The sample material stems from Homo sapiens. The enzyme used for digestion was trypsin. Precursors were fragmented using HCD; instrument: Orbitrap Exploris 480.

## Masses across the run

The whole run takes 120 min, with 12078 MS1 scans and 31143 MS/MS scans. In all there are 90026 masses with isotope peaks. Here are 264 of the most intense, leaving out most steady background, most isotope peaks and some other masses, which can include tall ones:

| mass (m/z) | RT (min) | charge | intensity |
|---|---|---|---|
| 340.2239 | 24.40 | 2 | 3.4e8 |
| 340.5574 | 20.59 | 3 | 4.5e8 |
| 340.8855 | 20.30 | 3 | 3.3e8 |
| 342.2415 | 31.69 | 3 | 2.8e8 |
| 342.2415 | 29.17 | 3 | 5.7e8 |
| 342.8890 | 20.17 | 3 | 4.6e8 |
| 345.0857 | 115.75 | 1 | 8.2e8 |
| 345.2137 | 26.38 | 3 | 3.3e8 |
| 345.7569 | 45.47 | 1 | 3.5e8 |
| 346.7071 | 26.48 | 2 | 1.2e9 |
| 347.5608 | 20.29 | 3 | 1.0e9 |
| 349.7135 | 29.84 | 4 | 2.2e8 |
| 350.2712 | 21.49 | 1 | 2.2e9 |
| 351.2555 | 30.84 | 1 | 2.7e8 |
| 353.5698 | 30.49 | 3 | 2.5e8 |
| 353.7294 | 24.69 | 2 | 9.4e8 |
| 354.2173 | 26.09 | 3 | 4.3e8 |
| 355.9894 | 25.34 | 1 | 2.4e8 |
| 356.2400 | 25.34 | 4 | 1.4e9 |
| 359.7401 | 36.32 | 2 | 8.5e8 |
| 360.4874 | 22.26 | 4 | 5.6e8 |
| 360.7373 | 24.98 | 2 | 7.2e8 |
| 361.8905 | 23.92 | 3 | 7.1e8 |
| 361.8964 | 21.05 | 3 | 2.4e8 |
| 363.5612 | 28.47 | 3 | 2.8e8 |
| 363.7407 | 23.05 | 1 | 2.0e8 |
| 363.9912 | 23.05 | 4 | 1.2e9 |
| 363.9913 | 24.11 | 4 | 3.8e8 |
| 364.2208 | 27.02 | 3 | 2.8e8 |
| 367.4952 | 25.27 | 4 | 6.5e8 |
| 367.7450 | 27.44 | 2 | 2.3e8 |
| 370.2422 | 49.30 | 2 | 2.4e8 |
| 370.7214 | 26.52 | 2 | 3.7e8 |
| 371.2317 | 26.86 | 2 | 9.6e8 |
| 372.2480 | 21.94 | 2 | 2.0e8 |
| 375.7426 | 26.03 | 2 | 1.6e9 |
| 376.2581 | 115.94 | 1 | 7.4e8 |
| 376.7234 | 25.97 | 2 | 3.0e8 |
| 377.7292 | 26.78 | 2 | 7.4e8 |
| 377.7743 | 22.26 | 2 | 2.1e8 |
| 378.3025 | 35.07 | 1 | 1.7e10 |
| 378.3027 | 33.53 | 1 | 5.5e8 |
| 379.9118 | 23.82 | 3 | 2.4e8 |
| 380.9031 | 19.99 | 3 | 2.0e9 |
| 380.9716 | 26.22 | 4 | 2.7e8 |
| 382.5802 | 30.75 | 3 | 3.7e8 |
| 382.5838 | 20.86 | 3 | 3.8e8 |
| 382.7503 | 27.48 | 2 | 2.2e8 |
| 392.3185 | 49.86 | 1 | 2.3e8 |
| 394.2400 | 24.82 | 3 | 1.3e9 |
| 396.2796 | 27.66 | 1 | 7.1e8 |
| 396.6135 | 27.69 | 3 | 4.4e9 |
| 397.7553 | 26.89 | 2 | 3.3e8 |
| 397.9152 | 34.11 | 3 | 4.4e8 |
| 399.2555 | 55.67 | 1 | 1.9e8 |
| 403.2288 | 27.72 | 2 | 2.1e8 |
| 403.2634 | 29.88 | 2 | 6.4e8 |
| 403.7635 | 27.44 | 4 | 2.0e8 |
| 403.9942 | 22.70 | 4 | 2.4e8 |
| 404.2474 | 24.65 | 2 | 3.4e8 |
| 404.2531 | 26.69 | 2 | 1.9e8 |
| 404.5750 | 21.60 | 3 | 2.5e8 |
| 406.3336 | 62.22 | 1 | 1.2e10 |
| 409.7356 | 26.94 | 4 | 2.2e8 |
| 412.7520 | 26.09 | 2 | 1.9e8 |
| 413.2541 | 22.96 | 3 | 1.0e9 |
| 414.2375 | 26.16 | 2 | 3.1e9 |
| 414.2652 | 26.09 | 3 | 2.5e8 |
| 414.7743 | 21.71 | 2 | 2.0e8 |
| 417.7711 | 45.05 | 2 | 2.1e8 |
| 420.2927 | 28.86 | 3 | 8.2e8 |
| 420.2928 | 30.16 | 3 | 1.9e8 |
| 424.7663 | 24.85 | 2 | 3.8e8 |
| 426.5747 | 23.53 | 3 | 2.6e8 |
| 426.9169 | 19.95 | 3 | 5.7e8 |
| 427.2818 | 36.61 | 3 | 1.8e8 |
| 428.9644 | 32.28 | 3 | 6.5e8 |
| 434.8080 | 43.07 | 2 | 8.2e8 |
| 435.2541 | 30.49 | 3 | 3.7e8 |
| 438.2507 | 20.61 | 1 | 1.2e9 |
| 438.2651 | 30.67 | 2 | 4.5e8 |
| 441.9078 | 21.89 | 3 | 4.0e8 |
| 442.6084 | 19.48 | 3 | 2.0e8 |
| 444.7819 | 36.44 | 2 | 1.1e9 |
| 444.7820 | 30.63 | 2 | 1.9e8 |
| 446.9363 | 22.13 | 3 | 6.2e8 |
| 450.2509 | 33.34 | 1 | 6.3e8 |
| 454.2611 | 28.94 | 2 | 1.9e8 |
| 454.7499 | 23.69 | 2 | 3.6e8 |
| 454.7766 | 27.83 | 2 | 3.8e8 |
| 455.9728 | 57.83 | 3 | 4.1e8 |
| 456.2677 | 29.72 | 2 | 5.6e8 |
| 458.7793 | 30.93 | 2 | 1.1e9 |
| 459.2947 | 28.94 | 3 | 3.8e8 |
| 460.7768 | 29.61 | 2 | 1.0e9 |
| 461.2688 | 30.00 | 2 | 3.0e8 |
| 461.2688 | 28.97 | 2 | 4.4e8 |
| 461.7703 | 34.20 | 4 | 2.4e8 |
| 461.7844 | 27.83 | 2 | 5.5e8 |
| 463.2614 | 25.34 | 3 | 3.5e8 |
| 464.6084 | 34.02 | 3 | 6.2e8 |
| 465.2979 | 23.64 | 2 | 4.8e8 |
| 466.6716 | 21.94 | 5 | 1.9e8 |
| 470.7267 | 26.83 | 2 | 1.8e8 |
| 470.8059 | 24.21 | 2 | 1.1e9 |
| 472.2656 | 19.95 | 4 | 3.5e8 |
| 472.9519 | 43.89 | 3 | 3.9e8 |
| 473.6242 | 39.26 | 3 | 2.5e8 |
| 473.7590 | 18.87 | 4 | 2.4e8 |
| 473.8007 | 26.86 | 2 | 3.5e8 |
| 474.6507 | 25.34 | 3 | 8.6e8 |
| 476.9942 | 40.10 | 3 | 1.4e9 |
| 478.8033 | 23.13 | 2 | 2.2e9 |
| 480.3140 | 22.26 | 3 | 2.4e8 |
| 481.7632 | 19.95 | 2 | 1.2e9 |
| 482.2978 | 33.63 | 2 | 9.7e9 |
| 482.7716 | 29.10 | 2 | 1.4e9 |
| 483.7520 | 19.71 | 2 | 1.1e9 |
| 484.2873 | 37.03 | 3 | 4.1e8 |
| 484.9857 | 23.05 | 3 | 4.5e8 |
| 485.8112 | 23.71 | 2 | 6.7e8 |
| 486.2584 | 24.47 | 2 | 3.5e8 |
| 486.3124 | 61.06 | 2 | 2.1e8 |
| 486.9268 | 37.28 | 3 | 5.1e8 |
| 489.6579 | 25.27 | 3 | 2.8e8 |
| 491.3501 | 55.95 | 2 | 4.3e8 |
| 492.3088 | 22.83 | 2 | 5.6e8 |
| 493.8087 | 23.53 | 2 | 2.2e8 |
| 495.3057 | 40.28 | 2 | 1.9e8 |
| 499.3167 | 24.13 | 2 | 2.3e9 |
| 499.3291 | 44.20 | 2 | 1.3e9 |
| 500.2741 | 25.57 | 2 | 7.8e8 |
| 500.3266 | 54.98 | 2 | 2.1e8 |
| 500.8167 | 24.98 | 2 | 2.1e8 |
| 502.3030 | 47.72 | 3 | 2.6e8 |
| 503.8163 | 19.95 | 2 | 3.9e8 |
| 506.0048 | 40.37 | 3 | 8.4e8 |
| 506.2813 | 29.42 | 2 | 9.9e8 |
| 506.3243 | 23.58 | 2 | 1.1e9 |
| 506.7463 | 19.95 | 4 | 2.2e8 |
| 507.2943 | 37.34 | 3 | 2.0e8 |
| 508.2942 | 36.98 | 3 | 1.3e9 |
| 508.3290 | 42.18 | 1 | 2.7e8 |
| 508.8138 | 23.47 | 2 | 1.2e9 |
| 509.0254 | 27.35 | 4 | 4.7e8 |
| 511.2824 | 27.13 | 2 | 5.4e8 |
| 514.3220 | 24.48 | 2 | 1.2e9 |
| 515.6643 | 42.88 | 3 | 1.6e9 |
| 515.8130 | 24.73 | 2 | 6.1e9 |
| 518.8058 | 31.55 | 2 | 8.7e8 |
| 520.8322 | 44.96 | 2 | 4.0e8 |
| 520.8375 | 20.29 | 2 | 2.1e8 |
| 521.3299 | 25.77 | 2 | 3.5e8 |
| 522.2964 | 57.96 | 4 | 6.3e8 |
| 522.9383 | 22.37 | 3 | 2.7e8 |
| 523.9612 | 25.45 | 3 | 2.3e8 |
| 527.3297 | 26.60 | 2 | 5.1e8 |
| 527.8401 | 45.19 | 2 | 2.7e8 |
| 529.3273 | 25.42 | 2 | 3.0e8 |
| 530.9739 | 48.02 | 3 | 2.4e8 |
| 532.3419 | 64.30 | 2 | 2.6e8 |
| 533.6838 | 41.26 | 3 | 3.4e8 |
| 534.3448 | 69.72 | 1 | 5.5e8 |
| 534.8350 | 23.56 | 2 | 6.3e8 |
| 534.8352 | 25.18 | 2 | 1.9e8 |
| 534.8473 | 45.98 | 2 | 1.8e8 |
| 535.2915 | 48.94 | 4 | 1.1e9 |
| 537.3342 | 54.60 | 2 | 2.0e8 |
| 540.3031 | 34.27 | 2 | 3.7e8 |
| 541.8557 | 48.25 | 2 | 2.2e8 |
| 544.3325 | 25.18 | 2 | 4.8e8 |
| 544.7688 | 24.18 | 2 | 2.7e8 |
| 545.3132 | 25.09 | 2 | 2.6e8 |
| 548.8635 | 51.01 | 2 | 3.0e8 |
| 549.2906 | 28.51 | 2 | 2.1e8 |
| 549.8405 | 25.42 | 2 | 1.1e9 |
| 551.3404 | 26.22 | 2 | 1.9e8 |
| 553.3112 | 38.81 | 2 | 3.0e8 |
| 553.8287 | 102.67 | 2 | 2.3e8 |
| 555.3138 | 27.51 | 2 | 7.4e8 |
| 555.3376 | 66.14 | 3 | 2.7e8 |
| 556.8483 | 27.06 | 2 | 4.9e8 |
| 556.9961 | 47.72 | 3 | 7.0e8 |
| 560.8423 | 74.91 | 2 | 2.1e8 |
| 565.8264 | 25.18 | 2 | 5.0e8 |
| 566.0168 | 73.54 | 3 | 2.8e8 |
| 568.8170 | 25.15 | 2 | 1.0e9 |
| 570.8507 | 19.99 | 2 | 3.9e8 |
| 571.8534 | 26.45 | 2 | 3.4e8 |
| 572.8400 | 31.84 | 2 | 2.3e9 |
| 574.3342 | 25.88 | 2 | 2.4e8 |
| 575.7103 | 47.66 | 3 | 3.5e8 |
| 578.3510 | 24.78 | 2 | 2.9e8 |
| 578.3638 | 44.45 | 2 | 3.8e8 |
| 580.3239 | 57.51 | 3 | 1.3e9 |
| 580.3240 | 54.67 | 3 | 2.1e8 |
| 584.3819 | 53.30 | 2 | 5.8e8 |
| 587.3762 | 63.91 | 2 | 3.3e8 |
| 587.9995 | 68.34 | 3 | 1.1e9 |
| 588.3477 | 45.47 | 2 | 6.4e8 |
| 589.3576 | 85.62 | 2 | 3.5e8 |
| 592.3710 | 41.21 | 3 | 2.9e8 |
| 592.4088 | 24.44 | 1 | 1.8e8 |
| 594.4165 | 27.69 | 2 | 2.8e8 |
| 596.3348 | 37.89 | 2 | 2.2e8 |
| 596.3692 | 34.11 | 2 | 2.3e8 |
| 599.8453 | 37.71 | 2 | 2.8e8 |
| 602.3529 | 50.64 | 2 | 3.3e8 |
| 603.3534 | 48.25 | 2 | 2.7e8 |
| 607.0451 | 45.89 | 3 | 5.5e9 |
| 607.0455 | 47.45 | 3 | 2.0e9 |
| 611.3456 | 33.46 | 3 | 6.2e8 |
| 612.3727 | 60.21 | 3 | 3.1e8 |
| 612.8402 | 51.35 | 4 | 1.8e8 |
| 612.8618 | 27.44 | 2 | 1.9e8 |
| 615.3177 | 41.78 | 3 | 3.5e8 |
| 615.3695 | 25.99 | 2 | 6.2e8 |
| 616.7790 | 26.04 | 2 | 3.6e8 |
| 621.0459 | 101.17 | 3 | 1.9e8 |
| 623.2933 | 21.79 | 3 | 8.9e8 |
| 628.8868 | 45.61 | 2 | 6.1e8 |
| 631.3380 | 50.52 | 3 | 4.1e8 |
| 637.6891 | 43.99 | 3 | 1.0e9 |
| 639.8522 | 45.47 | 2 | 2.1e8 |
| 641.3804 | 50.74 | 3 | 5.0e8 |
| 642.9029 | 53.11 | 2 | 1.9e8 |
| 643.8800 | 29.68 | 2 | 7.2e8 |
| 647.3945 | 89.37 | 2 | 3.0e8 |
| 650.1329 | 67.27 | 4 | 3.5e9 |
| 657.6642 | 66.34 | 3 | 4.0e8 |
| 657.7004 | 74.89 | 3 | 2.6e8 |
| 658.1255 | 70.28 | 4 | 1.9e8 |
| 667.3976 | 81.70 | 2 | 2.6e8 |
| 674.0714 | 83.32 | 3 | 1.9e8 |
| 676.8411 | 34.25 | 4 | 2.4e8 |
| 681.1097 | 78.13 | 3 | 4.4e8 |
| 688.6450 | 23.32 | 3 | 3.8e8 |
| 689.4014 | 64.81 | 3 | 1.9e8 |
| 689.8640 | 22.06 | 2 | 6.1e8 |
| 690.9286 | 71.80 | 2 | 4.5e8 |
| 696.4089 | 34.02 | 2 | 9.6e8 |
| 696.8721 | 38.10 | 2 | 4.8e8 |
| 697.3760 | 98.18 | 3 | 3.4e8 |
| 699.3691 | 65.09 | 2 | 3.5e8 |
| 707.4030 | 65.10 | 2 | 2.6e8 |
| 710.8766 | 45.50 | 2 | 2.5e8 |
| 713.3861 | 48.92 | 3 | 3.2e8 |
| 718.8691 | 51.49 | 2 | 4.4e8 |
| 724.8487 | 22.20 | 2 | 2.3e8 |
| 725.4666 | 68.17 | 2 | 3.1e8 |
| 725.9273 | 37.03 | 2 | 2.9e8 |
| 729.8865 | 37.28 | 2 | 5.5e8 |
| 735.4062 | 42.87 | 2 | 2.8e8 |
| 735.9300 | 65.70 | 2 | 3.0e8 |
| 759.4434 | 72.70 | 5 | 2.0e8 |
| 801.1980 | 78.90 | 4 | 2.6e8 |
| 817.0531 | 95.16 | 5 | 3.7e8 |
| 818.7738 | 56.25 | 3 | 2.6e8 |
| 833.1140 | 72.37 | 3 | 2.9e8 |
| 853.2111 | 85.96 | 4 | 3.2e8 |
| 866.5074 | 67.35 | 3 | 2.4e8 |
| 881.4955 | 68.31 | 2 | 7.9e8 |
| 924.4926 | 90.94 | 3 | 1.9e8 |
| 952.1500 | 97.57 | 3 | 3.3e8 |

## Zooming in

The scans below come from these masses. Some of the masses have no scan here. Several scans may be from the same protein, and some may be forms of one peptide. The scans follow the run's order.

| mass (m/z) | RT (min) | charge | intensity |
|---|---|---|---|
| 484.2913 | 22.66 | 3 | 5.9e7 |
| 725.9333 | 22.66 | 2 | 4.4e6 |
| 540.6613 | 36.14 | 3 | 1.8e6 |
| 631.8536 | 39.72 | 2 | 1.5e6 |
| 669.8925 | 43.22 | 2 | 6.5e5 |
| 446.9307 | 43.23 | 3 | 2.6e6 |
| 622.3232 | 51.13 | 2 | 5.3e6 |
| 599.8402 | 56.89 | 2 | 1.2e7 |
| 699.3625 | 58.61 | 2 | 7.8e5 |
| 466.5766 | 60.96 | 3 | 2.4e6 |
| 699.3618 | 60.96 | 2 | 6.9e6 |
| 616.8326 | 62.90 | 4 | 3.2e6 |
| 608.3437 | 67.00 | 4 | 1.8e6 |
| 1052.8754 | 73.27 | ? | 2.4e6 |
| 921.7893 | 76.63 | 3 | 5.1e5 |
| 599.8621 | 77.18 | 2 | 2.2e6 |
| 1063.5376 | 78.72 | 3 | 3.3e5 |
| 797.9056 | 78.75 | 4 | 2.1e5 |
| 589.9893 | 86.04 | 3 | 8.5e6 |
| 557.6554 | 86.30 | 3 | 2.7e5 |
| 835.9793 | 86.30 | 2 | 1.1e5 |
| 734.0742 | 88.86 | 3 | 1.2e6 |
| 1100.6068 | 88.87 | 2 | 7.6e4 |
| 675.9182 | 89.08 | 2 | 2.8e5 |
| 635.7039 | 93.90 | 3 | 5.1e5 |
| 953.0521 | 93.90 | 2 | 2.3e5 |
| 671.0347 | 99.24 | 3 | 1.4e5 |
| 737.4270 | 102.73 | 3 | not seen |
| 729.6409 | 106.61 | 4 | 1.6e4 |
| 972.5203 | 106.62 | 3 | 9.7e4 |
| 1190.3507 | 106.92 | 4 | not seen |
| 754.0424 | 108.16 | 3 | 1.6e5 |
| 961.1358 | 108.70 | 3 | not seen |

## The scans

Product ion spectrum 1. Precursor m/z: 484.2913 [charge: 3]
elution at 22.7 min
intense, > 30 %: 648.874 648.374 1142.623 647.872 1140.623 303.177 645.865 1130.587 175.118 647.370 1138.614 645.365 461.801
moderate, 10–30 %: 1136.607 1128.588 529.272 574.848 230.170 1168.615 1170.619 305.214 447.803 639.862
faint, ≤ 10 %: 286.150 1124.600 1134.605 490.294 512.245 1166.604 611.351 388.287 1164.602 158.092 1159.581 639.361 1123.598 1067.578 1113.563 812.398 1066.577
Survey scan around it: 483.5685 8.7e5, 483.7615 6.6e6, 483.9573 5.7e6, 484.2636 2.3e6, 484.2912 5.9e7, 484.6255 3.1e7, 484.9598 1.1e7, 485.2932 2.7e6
Annotated peaks: y(1) 175.118; y(2) 303.177; y(4) 529.272; b(2) 490.294; b(3)++ 461.801; b(5)++ 574.848; y(1)-NH3 158.092; y(2)-NH3 286.150; y(4)-NH3 512.245; intact tag 305.214
Proposed peptide: (tmtpro)-GQK(tmtpro)PEQR [fairly confident, 95%]
Protein: Histone H1.10 (H1-10, Q92522)

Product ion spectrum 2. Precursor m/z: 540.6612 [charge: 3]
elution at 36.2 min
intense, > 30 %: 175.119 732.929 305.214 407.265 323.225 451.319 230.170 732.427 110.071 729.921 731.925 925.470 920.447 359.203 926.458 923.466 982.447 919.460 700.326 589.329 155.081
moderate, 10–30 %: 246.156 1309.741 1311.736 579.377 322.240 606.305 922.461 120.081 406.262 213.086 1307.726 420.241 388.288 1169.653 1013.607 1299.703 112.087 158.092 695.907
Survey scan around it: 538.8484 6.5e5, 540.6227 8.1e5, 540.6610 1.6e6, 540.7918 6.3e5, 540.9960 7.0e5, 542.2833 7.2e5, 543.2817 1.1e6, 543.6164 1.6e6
Annotated peaks: y(1) 451.319; y(2) 579.377; b(8) 1169.653; immonium R-NH3 112.087; intact tag 305.214
Proposed peptide: (tmtpro)-RPEASPVQK(tmtpro) [fairly confident, 90%]
Protein: MAP7 domain-containing protein 1 (MAP7D1, Q3KQU3)

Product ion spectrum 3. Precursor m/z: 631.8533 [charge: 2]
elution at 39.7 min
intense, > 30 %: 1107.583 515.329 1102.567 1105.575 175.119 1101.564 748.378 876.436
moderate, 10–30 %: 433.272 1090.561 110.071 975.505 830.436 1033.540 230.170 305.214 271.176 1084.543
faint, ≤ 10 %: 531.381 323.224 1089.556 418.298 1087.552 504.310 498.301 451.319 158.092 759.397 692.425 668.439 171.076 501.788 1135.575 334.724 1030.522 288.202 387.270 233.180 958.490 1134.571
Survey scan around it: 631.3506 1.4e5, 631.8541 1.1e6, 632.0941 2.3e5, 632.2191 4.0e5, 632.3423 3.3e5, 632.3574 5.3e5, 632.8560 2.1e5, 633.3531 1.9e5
Annotated peaks: y(1) 175.119; y(2) 288.202; y(3) 387.270; y(4) 515.329; y(6) 759.397; y(7) 830.436; b(1) 433.272; b(2) 504.310; b(4) 748.378; b(5) 876.436; b(6) 975.505; y(1)-NH3 158.092; y(2)-NH3 271.176; y(4)-NH3 498.301; intact tag 305.214
Proposed peptide: (tmtpro)-QAEDQVLR [confident, 99%]
Protein: [F-actin]-monooxygenase MICAL1 (MICAL1, Q8TDZ2)

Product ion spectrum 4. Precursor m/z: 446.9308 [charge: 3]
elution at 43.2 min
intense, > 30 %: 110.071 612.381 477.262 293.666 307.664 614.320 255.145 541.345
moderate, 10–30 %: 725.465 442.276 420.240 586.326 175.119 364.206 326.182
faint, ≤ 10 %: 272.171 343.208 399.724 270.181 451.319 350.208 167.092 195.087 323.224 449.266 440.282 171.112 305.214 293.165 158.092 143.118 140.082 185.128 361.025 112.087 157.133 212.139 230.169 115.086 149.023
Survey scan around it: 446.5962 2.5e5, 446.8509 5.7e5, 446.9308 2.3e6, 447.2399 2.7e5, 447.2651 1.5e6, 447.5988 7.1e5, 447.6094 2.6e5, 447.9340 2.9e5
Annotated peaks: y(1) 175.119; y(2) 272.171; y(3) 343.208; y(4) 442.276; y(5) 541.345; y(6) 612.381; y(7) 725.465; b(1) 420.240; b(2) 477.262; b(3) 614.320; b(3)++ 307.664; b(4)++ 364.206; b(5)++ 399.724; y(1)-NH3 158.092; y(2)-NH3 255.145; y(3)-NH3 326.182; a(3) 586.326; int(AV-CO) 143.118; int(LA-CO) 157.133; int(GH-CO) 167.092; int(AV) 171.112; int(LA) 185.128; int(GH) 195.087; int(AVV) 270.181; immonium H 110.071; immonium R-NH3 112.087; intact tag 305.214
Proposed peptide: (tmtpro)-N(deam)GHLAVVAPR [confident, 99%]
Protein: Unconventional myosin-Ic (MYO1C, O00159)

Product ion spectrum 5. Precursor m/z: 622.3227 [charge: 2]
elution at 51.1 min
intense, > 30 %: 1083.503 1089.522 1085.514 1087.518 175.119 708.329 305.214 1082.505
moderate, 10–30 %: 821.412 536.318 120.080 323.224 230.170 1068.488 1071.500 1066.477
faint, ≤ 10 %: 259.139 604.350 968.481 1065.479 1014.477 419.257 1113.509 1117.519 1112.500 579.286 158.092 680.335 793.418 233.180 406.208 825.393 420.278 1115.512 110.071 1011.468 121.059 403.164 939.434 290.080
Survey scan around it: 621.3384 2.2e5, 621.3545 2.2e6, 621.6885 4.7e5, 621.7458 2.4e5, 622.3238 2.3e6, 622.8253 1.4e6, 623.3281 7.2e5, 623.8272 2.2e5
Annotated peaks: y(1) 175.119; y(4) 536.318; y(6) 825.393; b(1) 419.257; b(2) 579.286; b(3) 708.329; b(4) 821.412; b(5) 968.481; y(1)-NH3 158.092; y(2)-NH3 259.139; y(3)-NH3 406.208; a(3) 680.335; a(4) 793.418; int(C(cam)EL) 403.164; immonium F 120.080; intact tag 305.214
Proposed peptide: (tmtpro)-NC(cam)ELFTR [confident, 99%]
Protein: Coagulation factor X (F10, P00742)

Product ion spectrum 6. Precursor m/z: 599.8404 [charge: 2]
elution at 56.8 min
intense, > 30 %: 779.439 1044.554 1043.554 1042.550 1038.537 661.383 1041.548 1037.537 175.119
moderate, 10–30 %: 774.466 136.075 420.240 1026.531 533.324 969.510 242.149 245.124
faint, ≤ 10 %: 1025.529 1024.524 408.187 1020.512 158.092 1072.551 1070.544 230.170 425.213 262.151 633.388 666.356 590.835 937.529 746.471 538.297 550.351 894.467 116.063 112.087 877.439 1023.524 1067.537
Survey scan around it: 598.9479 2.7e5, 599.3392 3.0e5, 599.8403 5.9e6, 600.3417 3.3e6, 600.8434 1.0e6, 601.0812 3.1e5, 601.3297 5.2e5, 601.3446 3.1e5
Annotated peaks: y(1) 175.119; y(2) 262.151; y(3) 425.213; y(4) 538.297; y(5) 666.356; y(6) 779.439; b(1) 420.240; b(2) 533.324; b(3) 661.383; b(4) 774.466; b(5) 937.529; y(1)-NH3 158.092; y(2)-NH3 245.124; y(3)-NH3 408.187; a(3) 633.388; a(4) 746.471; prec-H2O++ 590.835; immonium R-NH3 112.087; immonium Y 136.075
Proposed peptide: (tmtpro)-DLQIYSR [confident, 99%]
Protein: Unconventional myosin-Ic (MYO1C, O00159)

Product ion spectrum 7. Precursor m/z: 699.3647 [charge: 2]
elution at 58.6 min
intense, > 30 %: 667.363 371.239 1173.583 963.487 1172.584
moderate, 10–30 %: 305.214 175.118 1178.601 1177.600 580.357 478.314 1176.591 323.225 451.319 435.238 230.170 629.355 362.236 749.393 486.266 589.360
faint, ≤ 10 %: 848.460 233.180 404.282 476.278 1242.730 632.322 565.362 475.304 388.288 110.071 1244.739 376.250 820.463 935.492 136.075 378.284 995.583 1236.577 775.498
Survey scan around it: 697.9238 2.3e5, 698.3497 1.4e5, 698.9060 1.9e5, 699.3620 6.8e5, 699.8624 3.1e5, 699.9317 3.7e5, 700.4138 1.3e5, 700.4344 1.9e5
Annotated peaks: y(1) 175.118; y(3) 435.238; b(1) 362.236; b(2) 476.278; b(3) 589.360; b(4) 749.393; b(5) 848.460; b(6) 963.487; y(3)-CH4SO 371.239; y(4)-CH4SO 486.266; a(5) 820.463; a(6) 935.492; prec-CH4SO++ 667.363; intact tag 305.214
Proposed peptide: (tmtpro)-GNLC(cam)VN(deam)LM(ox)R [confident, 99%]
Protein: Complement C1q subcomponent subunit B (C1QB, P02746)

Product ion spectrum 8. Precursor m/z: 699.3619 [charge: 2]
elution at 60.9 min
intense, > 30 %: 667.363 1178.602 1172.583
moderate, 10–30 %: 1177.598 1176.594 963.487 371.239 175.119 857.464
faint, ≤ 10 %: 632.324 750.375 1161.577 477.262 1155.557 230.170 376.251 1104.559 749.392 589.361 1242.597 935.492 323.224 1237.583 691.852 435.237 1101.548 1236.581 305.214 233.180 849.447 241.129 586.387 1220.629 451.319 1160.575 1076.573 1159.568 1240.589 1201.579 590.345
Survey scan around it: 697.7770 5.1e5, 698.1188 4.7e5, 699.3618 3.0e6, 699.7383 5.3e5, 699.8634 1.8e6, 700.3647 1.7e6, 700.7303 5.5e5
Same precursor as scan 7, but 2 min later. A modification may sit on another residue here, which would move the fragments between the two sites. The peaks in common include that scan's b(6), y(1) and y(3).
Annotated peaks: y(1) 175.119; y(3) 435.237; b(2) 477.262; b(3) 590.345; b(4) 750.375; b(5) 849.447; b(6) 963.487; b(7) 1076.573; y(3)-CH4SO 371.239; y(7)-CH4SO 857.464; a(6) 935.492; prec-CH4SO++ 667.363; intact tag 305.214
Proposed peptide: (tmtpro)-GN(deam)LC(cam)VNLM(ox)R [fairly confident, 85%]
Protein: Complement C1q subcomponent subunit B (C1QB, P02746)

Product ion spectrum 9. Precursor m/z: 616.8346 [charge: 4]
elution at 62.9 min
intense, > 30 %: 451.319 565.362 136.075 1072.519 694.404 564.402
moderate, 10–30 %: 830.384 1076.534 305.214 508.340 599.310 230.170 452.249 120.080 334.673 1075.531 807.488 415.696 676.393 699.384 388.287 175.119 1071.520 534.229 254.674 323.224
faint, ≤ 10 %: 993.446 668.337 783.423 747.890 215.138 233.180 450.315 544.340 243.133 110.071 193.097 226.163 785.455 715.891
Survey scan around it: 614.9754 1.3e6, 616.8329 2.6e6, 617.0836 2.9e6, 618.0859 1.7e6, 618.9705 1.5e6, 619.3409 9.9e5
Annotated peaks: -
Proposed peptide: unknown

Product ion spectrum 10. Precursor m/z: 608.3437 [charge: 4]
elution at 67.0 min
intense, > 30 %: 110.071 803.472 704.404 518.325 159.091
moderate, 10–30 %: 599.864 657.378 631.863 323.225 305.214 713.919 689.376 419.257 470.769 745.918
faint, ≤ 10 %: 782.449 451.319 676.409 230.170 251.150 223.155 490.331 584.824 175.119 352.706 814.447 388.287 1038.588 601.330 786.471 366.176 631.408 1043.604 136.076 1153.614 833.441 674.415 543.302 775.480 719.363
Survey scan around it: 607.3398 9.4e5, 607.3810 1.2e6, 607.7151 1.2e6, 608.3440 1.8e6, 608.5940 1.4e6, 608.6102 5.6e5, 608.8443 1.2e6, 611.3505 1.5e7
Annotated peaks: y(1) 451.319; y(9)++ 631.863; y(10)++ 689.376; y(11)++ 745.918; y(12)++ 814.447; y(12)+++ 543.302; b(1) 419.257; b(2) 518.325; b(3) 704.404; b(4) 803.472; b(5)++ 470.769; b(7)++ 584.824; y(3)-CH4SO 631.408; y(9)-CH4SO++ 599.864; y(10)-CH4SO++ 657.378; y(11)-CH4SO++ 713.919; y(12)-CH4SO++ 782.449; a(2) 490.331; a(3) 676.409; a(4) 775.480; int(HL-CO) 223.155; int(HL) 251.150; int(HLD) 366.176; immonium H 110.071; immonium W 159.091; intact tag 305.214
Proposed peptide: (tmtpro)-NVWVHLDGPGVTRPM(ox)K(tmtpro) [confident, 98%]
Protein: Coagulation factor XIII A chain (F13A1, P00488)

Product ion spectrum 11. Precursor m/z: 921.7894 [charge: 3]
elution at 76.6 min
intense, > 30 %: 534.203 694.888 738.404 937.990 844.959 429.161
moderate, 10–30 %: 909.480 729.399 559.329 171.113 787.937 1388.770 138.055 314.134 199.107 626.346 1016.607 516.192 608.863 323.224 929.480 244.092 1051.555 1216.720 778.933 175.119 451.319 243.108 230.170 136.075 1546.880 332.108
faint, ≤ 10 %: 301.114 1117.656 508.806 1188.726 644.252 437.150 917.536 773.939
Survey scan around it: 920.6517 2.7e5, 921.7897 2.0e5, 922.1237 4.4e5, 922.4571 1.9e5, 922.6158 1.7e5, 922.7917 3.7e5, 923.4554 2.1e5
Annotated peaks: -
Proposed peptide: unassigned

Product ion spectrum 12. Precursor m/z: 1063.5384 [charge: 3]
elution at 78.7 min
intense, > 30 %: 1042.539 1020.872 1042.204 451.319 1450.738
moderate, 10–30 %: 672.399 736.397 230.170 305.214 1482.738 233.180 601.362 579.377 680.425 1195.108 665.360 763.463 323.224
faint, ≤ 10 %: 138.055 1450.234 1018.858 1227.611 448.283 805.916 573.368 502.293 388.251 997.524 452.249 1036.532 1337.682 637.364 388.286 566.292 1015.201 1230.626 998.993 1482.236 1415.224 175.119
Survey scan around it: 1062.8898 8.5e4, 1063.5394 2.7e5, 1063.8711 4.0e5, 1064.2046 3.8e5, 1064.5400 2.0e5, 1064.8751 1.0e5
Annotated peaks: y(1) 451.319; y(2) 579.377; y(3) 680.425; b(1) 452.249; b(2) 566.292; b(3) 665.360; b(4) 736.397; y(4)-CH4SO 763.463; b(2)-CH4SO 502.293; b(3)-CH4SO 601.362; b(4)-CH4SO 672.399; a(3) 637.364; prec-CH4SO+++ 1042.204; intact tag 305.214; prec-CH4SO+++ M+1 1042.539
Proposed peptide: (tmtpro)-M(ox)NVAPAC(cam)LPERDWAESTLM(ox)TQK(tmtpro) [fairly confident, 90%]
Protein: Coagulation factor X (F10, P00742)

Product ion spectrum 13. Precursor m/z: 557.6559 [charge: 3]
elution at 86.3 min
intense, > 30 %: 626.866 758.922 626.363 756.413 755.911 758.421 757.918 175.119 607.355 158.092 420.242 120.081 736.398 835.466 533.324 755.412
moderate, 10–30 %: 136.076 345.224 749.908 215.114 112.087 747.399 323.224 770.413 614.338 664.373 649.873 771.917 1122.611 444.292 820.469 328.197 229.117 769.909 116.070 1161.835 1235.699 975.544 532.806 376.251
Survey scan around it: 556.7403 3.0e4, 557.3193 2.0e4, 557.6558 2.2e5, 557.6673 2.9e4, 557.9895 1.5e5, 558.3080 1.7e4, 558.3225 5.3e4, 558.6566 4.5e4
Annotated peaks: y(1) 175.119; y(3) 345.224; y(4) 444.292; y(5) 607.355; y(6) 736.398; y(7) 835.466; y(10)++ 626.363; b(1) 420.242; b(2) 533.324; b(6)++ 532.806; b(7)++ 614.338; y(1)-NH3 158.092; y(2)-NH3 215.114; y(3)-NH3 328.197; int(VE) 229.117; immonium R-NH3 112.087; immonium F 120.081; immonium Y 136.076; y(10)++ M+1 626.866
Proposed peptide: (tmtpro)-DLFRVEYVIGR [confident, 99%]
Protein: Coagulation factor XIII A chain (F13A1, P00488)

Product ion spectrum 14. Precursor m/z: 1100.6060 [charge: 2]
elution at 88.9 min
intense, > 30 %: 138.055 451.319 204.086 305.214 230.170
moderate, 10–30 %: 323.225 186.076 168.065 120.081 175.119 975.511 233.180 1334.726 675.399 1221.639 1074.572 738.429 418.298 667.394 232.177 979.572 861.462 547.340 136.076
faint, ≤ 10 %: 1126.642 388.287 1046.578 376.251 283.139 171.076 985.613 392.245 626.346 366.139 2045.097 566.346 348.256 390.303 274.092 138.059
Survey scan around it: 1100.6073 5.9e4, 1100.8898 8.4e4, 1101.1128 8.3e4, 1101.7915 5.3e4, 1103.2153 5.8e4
Annotated peaks: y(1) 451.319; y(2) 566.346; y(3) 667.394; y(4) 738.429; y(6) 979.572; y(7) 1126.642; b(1) 418.298; b(2) 547.340; b(3) 675.399; b(5) 861.462; b(6) 975.511; b(7) 1074.572; b(8) 1221.639; b(9) 1334.726; a(1) 390.303; a(7) 1046.578; immonium F 120.081; intact tag 305.214
Proposed peptide: (tmtpro)-LEQGENVFLQATDK(tmtpro) [confident, 99%]
Protein: Complement C1q subcomponent subunit B (C1QB, P02746)

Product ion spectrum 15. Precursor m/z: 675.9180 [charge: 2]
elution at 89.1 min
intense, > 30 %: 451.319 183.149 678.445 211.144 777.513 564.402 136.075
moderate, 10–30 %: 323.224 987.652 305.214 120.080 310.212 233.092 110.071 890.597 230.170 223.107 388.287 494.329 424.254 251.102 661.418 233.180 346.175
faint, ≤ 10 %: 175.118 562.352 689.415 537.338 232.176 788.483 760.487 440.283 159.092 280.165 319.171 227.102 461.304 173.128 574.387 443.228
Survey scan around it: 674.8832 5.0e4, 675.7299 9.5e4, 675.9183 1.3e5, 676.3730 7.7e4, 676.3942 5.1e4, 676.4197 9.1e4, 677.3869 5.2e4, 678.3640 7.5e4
Annotated peaks: y(1) 451.319; y(2) 564.402; y(3) 678.445; y(4) 777.513; y(5) 890.597; y(6) 987.652; y(6)++ 494.329; b(2) 251.102; y(3)-NH3 661.418; y(4)-NH3 760.487; b(2)-H2O 233.092; b(3)-H2O 346.175; b(4)-H2O 443.228; a(2) 223.107; int(LP-CO) 183.149; int(LP) 211.144; int(PIV) 310.212; int(PIVN) 424.254; int(IVNL) 440.283; int(PIVNL) 537.338; immonium Y 136.075; intact tag 305.214
Proposed peptide: YSLPIVNLK(tmtpro) [confident, 99%]
Protein: Collagen alpha-1(XV) chain (COL15A1, P39059)

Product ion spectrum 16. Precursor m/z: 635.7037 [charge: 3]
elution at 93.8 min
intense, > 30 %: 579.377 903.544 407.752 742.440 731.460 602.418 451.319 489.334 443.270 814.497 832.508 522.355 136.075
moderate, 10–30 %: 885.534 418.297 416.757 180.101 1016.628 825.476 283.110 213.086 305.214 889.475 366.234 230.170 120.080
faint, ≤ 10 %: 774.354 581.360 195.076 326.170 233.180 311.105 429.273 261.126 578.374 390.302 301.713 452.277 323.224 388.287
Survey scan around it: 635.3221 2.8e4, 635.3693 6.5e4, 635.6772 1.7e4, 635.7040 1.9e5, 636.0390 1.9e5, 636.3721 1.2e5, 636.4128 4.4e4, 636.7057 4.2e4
Annotated peaks: y(1) 451.319; y(2) 522.355; y(3) 579.377; y(4) 742.440; y(5) 889.475; b(1) 418.297; b(2) 489.334; b(3) 602.418; b(4) 731.460; b(5) 832.508; b(6) 903.544; b(7) 1016.628; y(5)-CH4SO 825.476; b(5)-H2O 814.497; b(6)-H2O 885.534; a(1) 390.302; int(LM(ox)) 261.126; int(M(ox)Y-CO) 283.110; int(M(ox)Y) 311.105; immonium Y 136.075; intact tag 305.214
Proposed peptide: (tmtpro)-LALETALM(ox)YGAK(tmtpro) [confident, 99%]
Protein: Coagulation factor XIII A chain (F13A1, P00488)

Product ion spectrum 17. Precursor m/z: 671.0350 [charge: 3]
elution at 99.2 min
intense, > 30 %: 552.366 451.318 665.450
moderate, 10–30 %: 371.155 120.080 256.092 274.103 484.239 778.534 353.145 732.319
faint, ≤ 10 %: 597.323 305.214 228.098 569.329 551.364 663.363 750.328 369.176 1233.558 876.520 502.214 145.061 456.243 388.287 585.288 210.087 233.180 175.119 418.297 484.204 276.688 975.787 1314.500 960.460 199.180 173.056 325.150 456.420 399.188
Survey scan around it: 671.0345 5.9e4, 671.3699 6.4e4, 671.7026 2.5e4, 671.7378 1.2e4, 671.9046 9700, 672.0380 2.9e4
Annotated peaks: y(1) 451.318; y(2) 552.366; y(2)++ 276.688; y(3) 665.450; y(4) 778.534; b(2) 173.056; b(3) 274.103; b(5) 502.214; b(7) 750.328; b(12) 1233.558; b(3)-H2O 256.092; b(4)-H2O 369.176; b(5)-H2O 484.204; b(7)-H2O 732.319; a(2) 145.061; int(PGSE) 371.155; int(PGSEL) 484.239; int(PGSELL) 597.323; immonium F 120.080; intact tag 305.214
Proposed peptide: DGTIDFTPGSELLITK(tmtpro) [confident, 99%]
Protein: Unconventional myosin-Ic (MYO1C, O00159)

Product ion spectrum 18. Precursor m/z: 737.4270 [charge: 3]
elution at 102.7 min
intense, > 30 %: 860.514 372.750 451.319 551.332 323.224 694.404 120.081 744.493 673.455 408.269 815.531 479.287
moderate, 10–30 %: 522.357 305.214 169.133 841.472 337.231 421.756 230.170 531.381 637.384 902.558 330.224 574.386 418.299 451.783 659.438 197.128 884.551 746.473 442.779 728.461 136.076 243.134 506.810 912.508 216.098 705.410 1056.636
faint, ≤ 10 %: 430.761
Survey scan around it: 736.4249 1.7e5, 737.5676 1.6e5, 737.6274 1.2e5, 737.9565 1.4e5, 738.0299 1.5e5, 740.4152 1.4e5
Annotated peaks: y(1) 451.319; y(2) 522.357; y(3) 637.384; y(4) 694.404; y(5) 841.472; y(6) 912.508; b(1) 418.299; b(2) 531.381; b(3) 659.438; b(4) 746.473; b(5) 860.514; b(7) 1056.636; b(4)-H2O 728.461; immonium F 120.081; intact tag 305.214
Proposed peptide: (tmtpro)-LLQSNPVLEAFGN(deam)AK(tmtpro) [confident, 99%]
Protein: Unconventional myosin-Ic (MYO1C, O00159) (or a close relative)

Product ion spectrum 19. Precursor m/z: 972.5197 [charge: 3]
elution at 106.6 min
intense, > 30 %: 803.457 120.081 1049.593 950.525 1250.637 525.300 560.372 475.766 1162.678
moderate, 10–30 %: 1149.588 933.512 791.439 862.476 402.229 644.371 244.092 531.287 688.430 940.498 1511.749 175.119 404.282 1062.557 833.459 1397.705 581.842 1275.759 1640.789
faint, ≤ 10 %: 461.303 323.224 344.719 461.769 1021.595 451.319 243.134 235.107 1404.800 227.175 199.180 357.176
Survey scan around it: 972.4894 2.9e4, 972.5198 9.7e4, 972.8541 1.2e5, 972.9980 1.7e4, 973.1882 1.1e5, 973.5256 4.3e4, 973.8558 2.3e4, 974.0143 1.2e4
Annotated peaks: y(1) 175.119; y(4) 531.287; y(5) 644.371; y(6) 791.439; y(7) 862.476; y(8) 933.512; y(9) 1062.557; y(10) 1149.588; y(11) 1250.637; y(12) 1397.705; y(13) 1511.749; y(14) 1640.789; b(1) 404.282; b(2) 461.303; b(3) 560.372; b(4) 688.430; b(5) 803.457; b(6) 950.525; b(7) 1049.593; b(8) 1162.678; b(9) 1275.759; b(10) 1404.800; a(7) 1021.595; int(LL-CO) 199.180; int(LL) 227.175; int(LE) 243.134; int(QD) 244.092; int(LEN) 357.176; immonium F 120.081
Proposed peptide: (tmtpro)-VGVQDFVLLENFTSEAAFIENLR [confident, 99%]
Protein: Unconventional myosin-Ic (MYO1C, O00159)

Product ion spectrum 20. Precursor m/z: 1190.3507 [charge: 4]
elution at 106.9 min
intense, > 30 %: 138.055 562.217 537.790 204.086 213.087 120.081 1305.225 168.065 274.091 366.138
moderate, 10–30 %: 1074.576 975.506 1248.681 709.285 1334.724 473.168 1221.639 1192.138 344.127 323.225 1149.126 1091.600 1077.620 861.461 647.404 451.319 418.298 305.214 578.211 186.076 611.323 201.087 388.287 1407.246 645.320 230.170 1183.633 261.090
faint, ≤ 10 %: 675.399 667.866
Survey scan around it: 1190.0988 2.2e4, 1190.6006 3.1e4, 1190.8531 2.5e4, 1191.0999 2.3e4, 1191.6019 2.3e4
Annotated peaks: y(5) 562.217; y(6) 709.285; b(1) 418.298; b(3) 675.399; b(5) 861.461; b(6) 975.506; b(7) 1074.576; b(8) 1221.639; b(9) 1334.724; b(14)++ 1091.600; b(16)++ 1192.138; b(17)++ 1248.681; b(18)++ 1305.225; b(20)++ 1407.246; y(2)-H2O 201.087; b(16)-NH3++ 1183.633; a(3) 647.404; int(PD) 213.087; int(ME) 261.090; int(PDM) 344.127; int(PDME) 473.168; immonium F 120.081; intact tag 305.214
Proposed peptide: (tmtpro)-LEQGENVFLQATDK(tmtpro)NSLLGM(ox)EGANSIFSGFLLFPDMEA via the M+1 peak [tentative, 60%]; or (tmtpro)-LEQGENVFLQATDK(tmtpro)NSLLGM(ox)EGAN(deam)SIFSGFLLFPDMEA [doubtful, 25%]
Protein: Complement C1q subcomponent subunit B (C1QB, P02746)

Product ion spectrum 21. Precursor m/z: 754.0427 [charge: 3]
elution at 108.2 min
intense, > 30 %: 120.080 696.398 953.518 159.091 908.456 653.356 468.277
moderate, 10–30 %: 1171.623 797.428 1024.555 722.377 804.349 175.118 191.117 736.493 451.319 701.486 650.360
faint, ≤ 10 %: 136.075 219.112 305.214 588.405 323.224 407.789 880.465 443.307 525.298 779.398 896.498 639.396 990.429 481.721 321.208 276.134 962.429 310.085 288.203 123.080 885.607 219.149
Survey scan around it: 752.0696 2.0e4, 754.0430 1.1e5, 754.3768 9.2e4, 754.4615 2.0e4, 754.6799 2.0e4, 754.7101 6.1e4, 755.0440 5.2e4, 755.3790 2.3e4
Annotated peaks: y(1) 175.118; y(2) 288.203; y(5) 650.360; y(6) 797.428; y(7) 896.498; y(8) 953.518; y(9) 1024.555; y(10) 1171.623; b(1) 468.277; b(2) 525.298; b(3) 653.356; b(4) 804.349; b(5) 990.429; a(5) 962.429; int(FA-CO) 191.117; int(FA) 219.112; int(FAG) 276.134; immonium F 120.080; immonium Y 136.075; immonium W 159.091; intact tag 305.214
Proposed peptide: (tmtpro)-YGQC(triox)WVFAGVFNTFLR [fairly confident, 90%]
Protein: Coagulation factor XIII A chain (F13A1, P00488)

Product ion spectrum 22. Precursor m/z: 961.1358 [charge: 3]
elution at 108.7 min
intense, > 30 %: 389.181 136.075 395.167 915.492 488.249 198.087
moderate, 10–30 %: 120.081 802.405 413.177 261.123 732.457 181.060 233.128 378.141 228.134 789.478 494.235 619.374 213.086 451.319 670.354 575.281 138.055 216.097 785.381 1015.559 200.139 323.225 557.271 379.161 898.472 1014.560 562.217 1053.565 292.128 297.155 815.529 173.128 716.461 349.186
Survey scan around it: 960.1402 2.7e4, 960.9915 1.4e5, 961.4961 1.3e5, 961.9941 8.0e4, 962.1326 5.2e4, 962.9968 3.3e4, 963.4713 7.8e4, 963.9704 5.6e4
Annotated peaks: y(5) 562.217; b(3) 619.374; b(4) 732.457; b(5) 789.478; immonium F 120.081
Proposed peptide: (tmtpro)-NSLLGM(ox)EGAN(deam)SIFSGFLLFPDMEA [tentative, 55%]
Protein: Complement C1q subcomponent subunit B (C1QB, P02746), if the peptide is right

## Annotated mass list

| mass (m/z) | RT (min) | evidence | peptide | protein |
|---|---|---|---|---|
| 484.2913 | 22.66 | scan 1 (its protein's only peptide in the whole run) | (tmtpro)-GQK(tmtpro)PEQR | H1-10 (rests on one peptide) |
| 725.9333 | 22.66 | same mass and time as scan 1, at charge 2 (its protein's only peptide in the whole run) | (tmtpro)-GQK(tmtpro)PEQR | H1-10 (rests on one peptide) |
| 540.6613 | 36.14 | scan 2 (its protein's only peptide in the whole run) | (tmtpro)-RPEASPVQK(tmtpro) | MAP7D1 (rests on one peptide) |
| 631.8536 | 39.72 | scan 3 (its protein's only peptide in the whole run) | (tmtpro)-QAEDQVLR | MICAL1 (rests on one peptide) |
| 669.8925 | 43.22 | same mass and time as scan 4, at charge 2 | (tmtpro)-N(deam)GHLAVVAPR | MYO1C |
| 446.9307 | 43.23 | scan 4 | (tmtpro)-N(deam)GHLAVVAPR | MYO1C |
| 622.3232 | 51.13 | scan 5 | (tmtpro)-NC(cam)ELFTR | F10 |
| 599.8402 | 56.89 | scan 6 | (tmtpro)-DLQIYSR | MYO1C |
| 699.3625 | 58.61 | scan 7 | (tmtpro)-GNLC(cam)VN(deam)LM(ox)R | C1QB |
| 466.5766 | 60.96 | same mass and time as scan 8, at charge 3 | (tmtpro)-GN(deam)LC(cam)VNLM(ox)R | C1QB |
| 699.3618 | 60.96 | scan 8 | (tmtpro)-GN(deam)LC(cam)VNLM(ox)R | C1QB |
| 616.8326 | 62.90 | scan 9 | no label | - |
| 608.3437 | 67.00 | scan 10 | (tmtpro)-NVWVHLDGPGVTRPM(ox)K(tmtpro) | F13A1 |
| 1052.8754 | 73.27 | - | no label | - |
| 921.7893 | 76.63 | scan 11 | no label | - |
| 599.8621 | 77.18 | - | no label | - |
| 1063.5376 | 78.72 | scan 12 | (tmtpro)-M(ox)NVAPAC(cam)LPERDWAESTLM(ox)TQK(tmtpro) | F10 |
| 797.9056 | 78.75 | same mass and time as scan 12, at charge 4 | (tmtpro)-M(ox)NVAPAC(cam)LPERDWAESTLM(ox)TQK(tmtpro) | F10 |
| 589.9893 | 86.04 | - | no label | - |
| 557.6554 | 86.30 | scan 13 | (tmtpro)-DLFRVEYVIGR | F13A1 |
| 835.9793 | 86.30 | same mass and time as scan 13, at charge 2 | (tmtpro)-DLFRVEYVIGR | F13A1 |
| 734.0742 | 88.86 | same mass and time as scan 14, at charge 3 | (tmtpro)-LEQGENVFLQATDK(tmtpro) | C1QB |
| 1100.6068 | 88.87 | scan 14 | (tmtpro)-LEQGENVFLQATDK(tmtpro) | C1QB |
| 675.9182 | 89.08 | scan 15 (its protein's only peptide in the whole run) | YSLPIVNLK(tmtpro) | COL15A1 (rests on one peptide) |
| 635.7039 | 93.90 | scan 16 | (tmtpro)-LALETALM(ox)YGAK(tmtpro) | F13A1 |
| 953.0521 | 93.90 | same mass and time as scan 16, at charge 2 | (tmtpro)-LALETALM(ox)YGAK(tmtpro) | F13A1 |
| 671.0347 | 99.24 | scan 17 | DGTIDFTPGSELLITK(tmtpro) | MYO1C |
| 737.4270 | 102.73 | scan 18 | (tmtpro)-LLQSNPVLEAFGN(deam)AK(tmtpro) | MYO1C (or a close relative) |
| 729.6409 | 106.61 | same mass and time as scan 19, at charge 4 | (tmtpro)-VGVQDFVLLENFTSEAAFIENLR | MYO1C |
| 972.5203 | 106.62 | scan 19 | (tmtpro)-VGVQDFVLLENFTSEAAFIENLR | MYO1C |
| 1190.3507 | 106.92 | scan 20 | (tmtpro)-LEQGENVFLQATDK(tmtpro)NSLLGM(ox)EGANSIFSGFLLFPDMEA via the M+1 peak (uncertain) | C1QB |
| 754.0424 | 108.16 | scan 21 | (tmtpro)-YGQC(triox)WVFAGVFNTFLR | F13A1 |
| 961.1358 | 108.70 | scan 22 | (tmtpro)-NSLLGM(ox)EGAN(deam)SIFSGFLLFPDMEA (uncertain) | C1QB, if the peptide is right |

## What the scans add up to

- Scans 4, 6, 17, 18 and 19: 5 peptides of Unconventional myosin-Ic (MYO1C, O00159). These scans cover residues 46-68, 92-98, 174-188, 1032-1047 and 1050-1059 of its 1063 residues. 1 of the peptides could also come from a close relative.
- Scans 5 and 12: 2 peptides of Coagulation factor X (F10, P00742). These scans cover residues 120-126 and 336-357 of its 488 residues.
- Scans 7, 8, 14 and 20: 3 peptides of Complement C1q subcomponent subunit B (C1QB, P02746). These scans cover residues 178-186 and 216-253 of its 253 residues. Scan 22 may belong here too.
- Scans 10, 13, 16 and 21: 4 peptides of Coagulation factor XIII A chain (F13A1, P00488). These scans cover residues 98-108, 312-327, 493-504 and 663-678 of its 732 residues.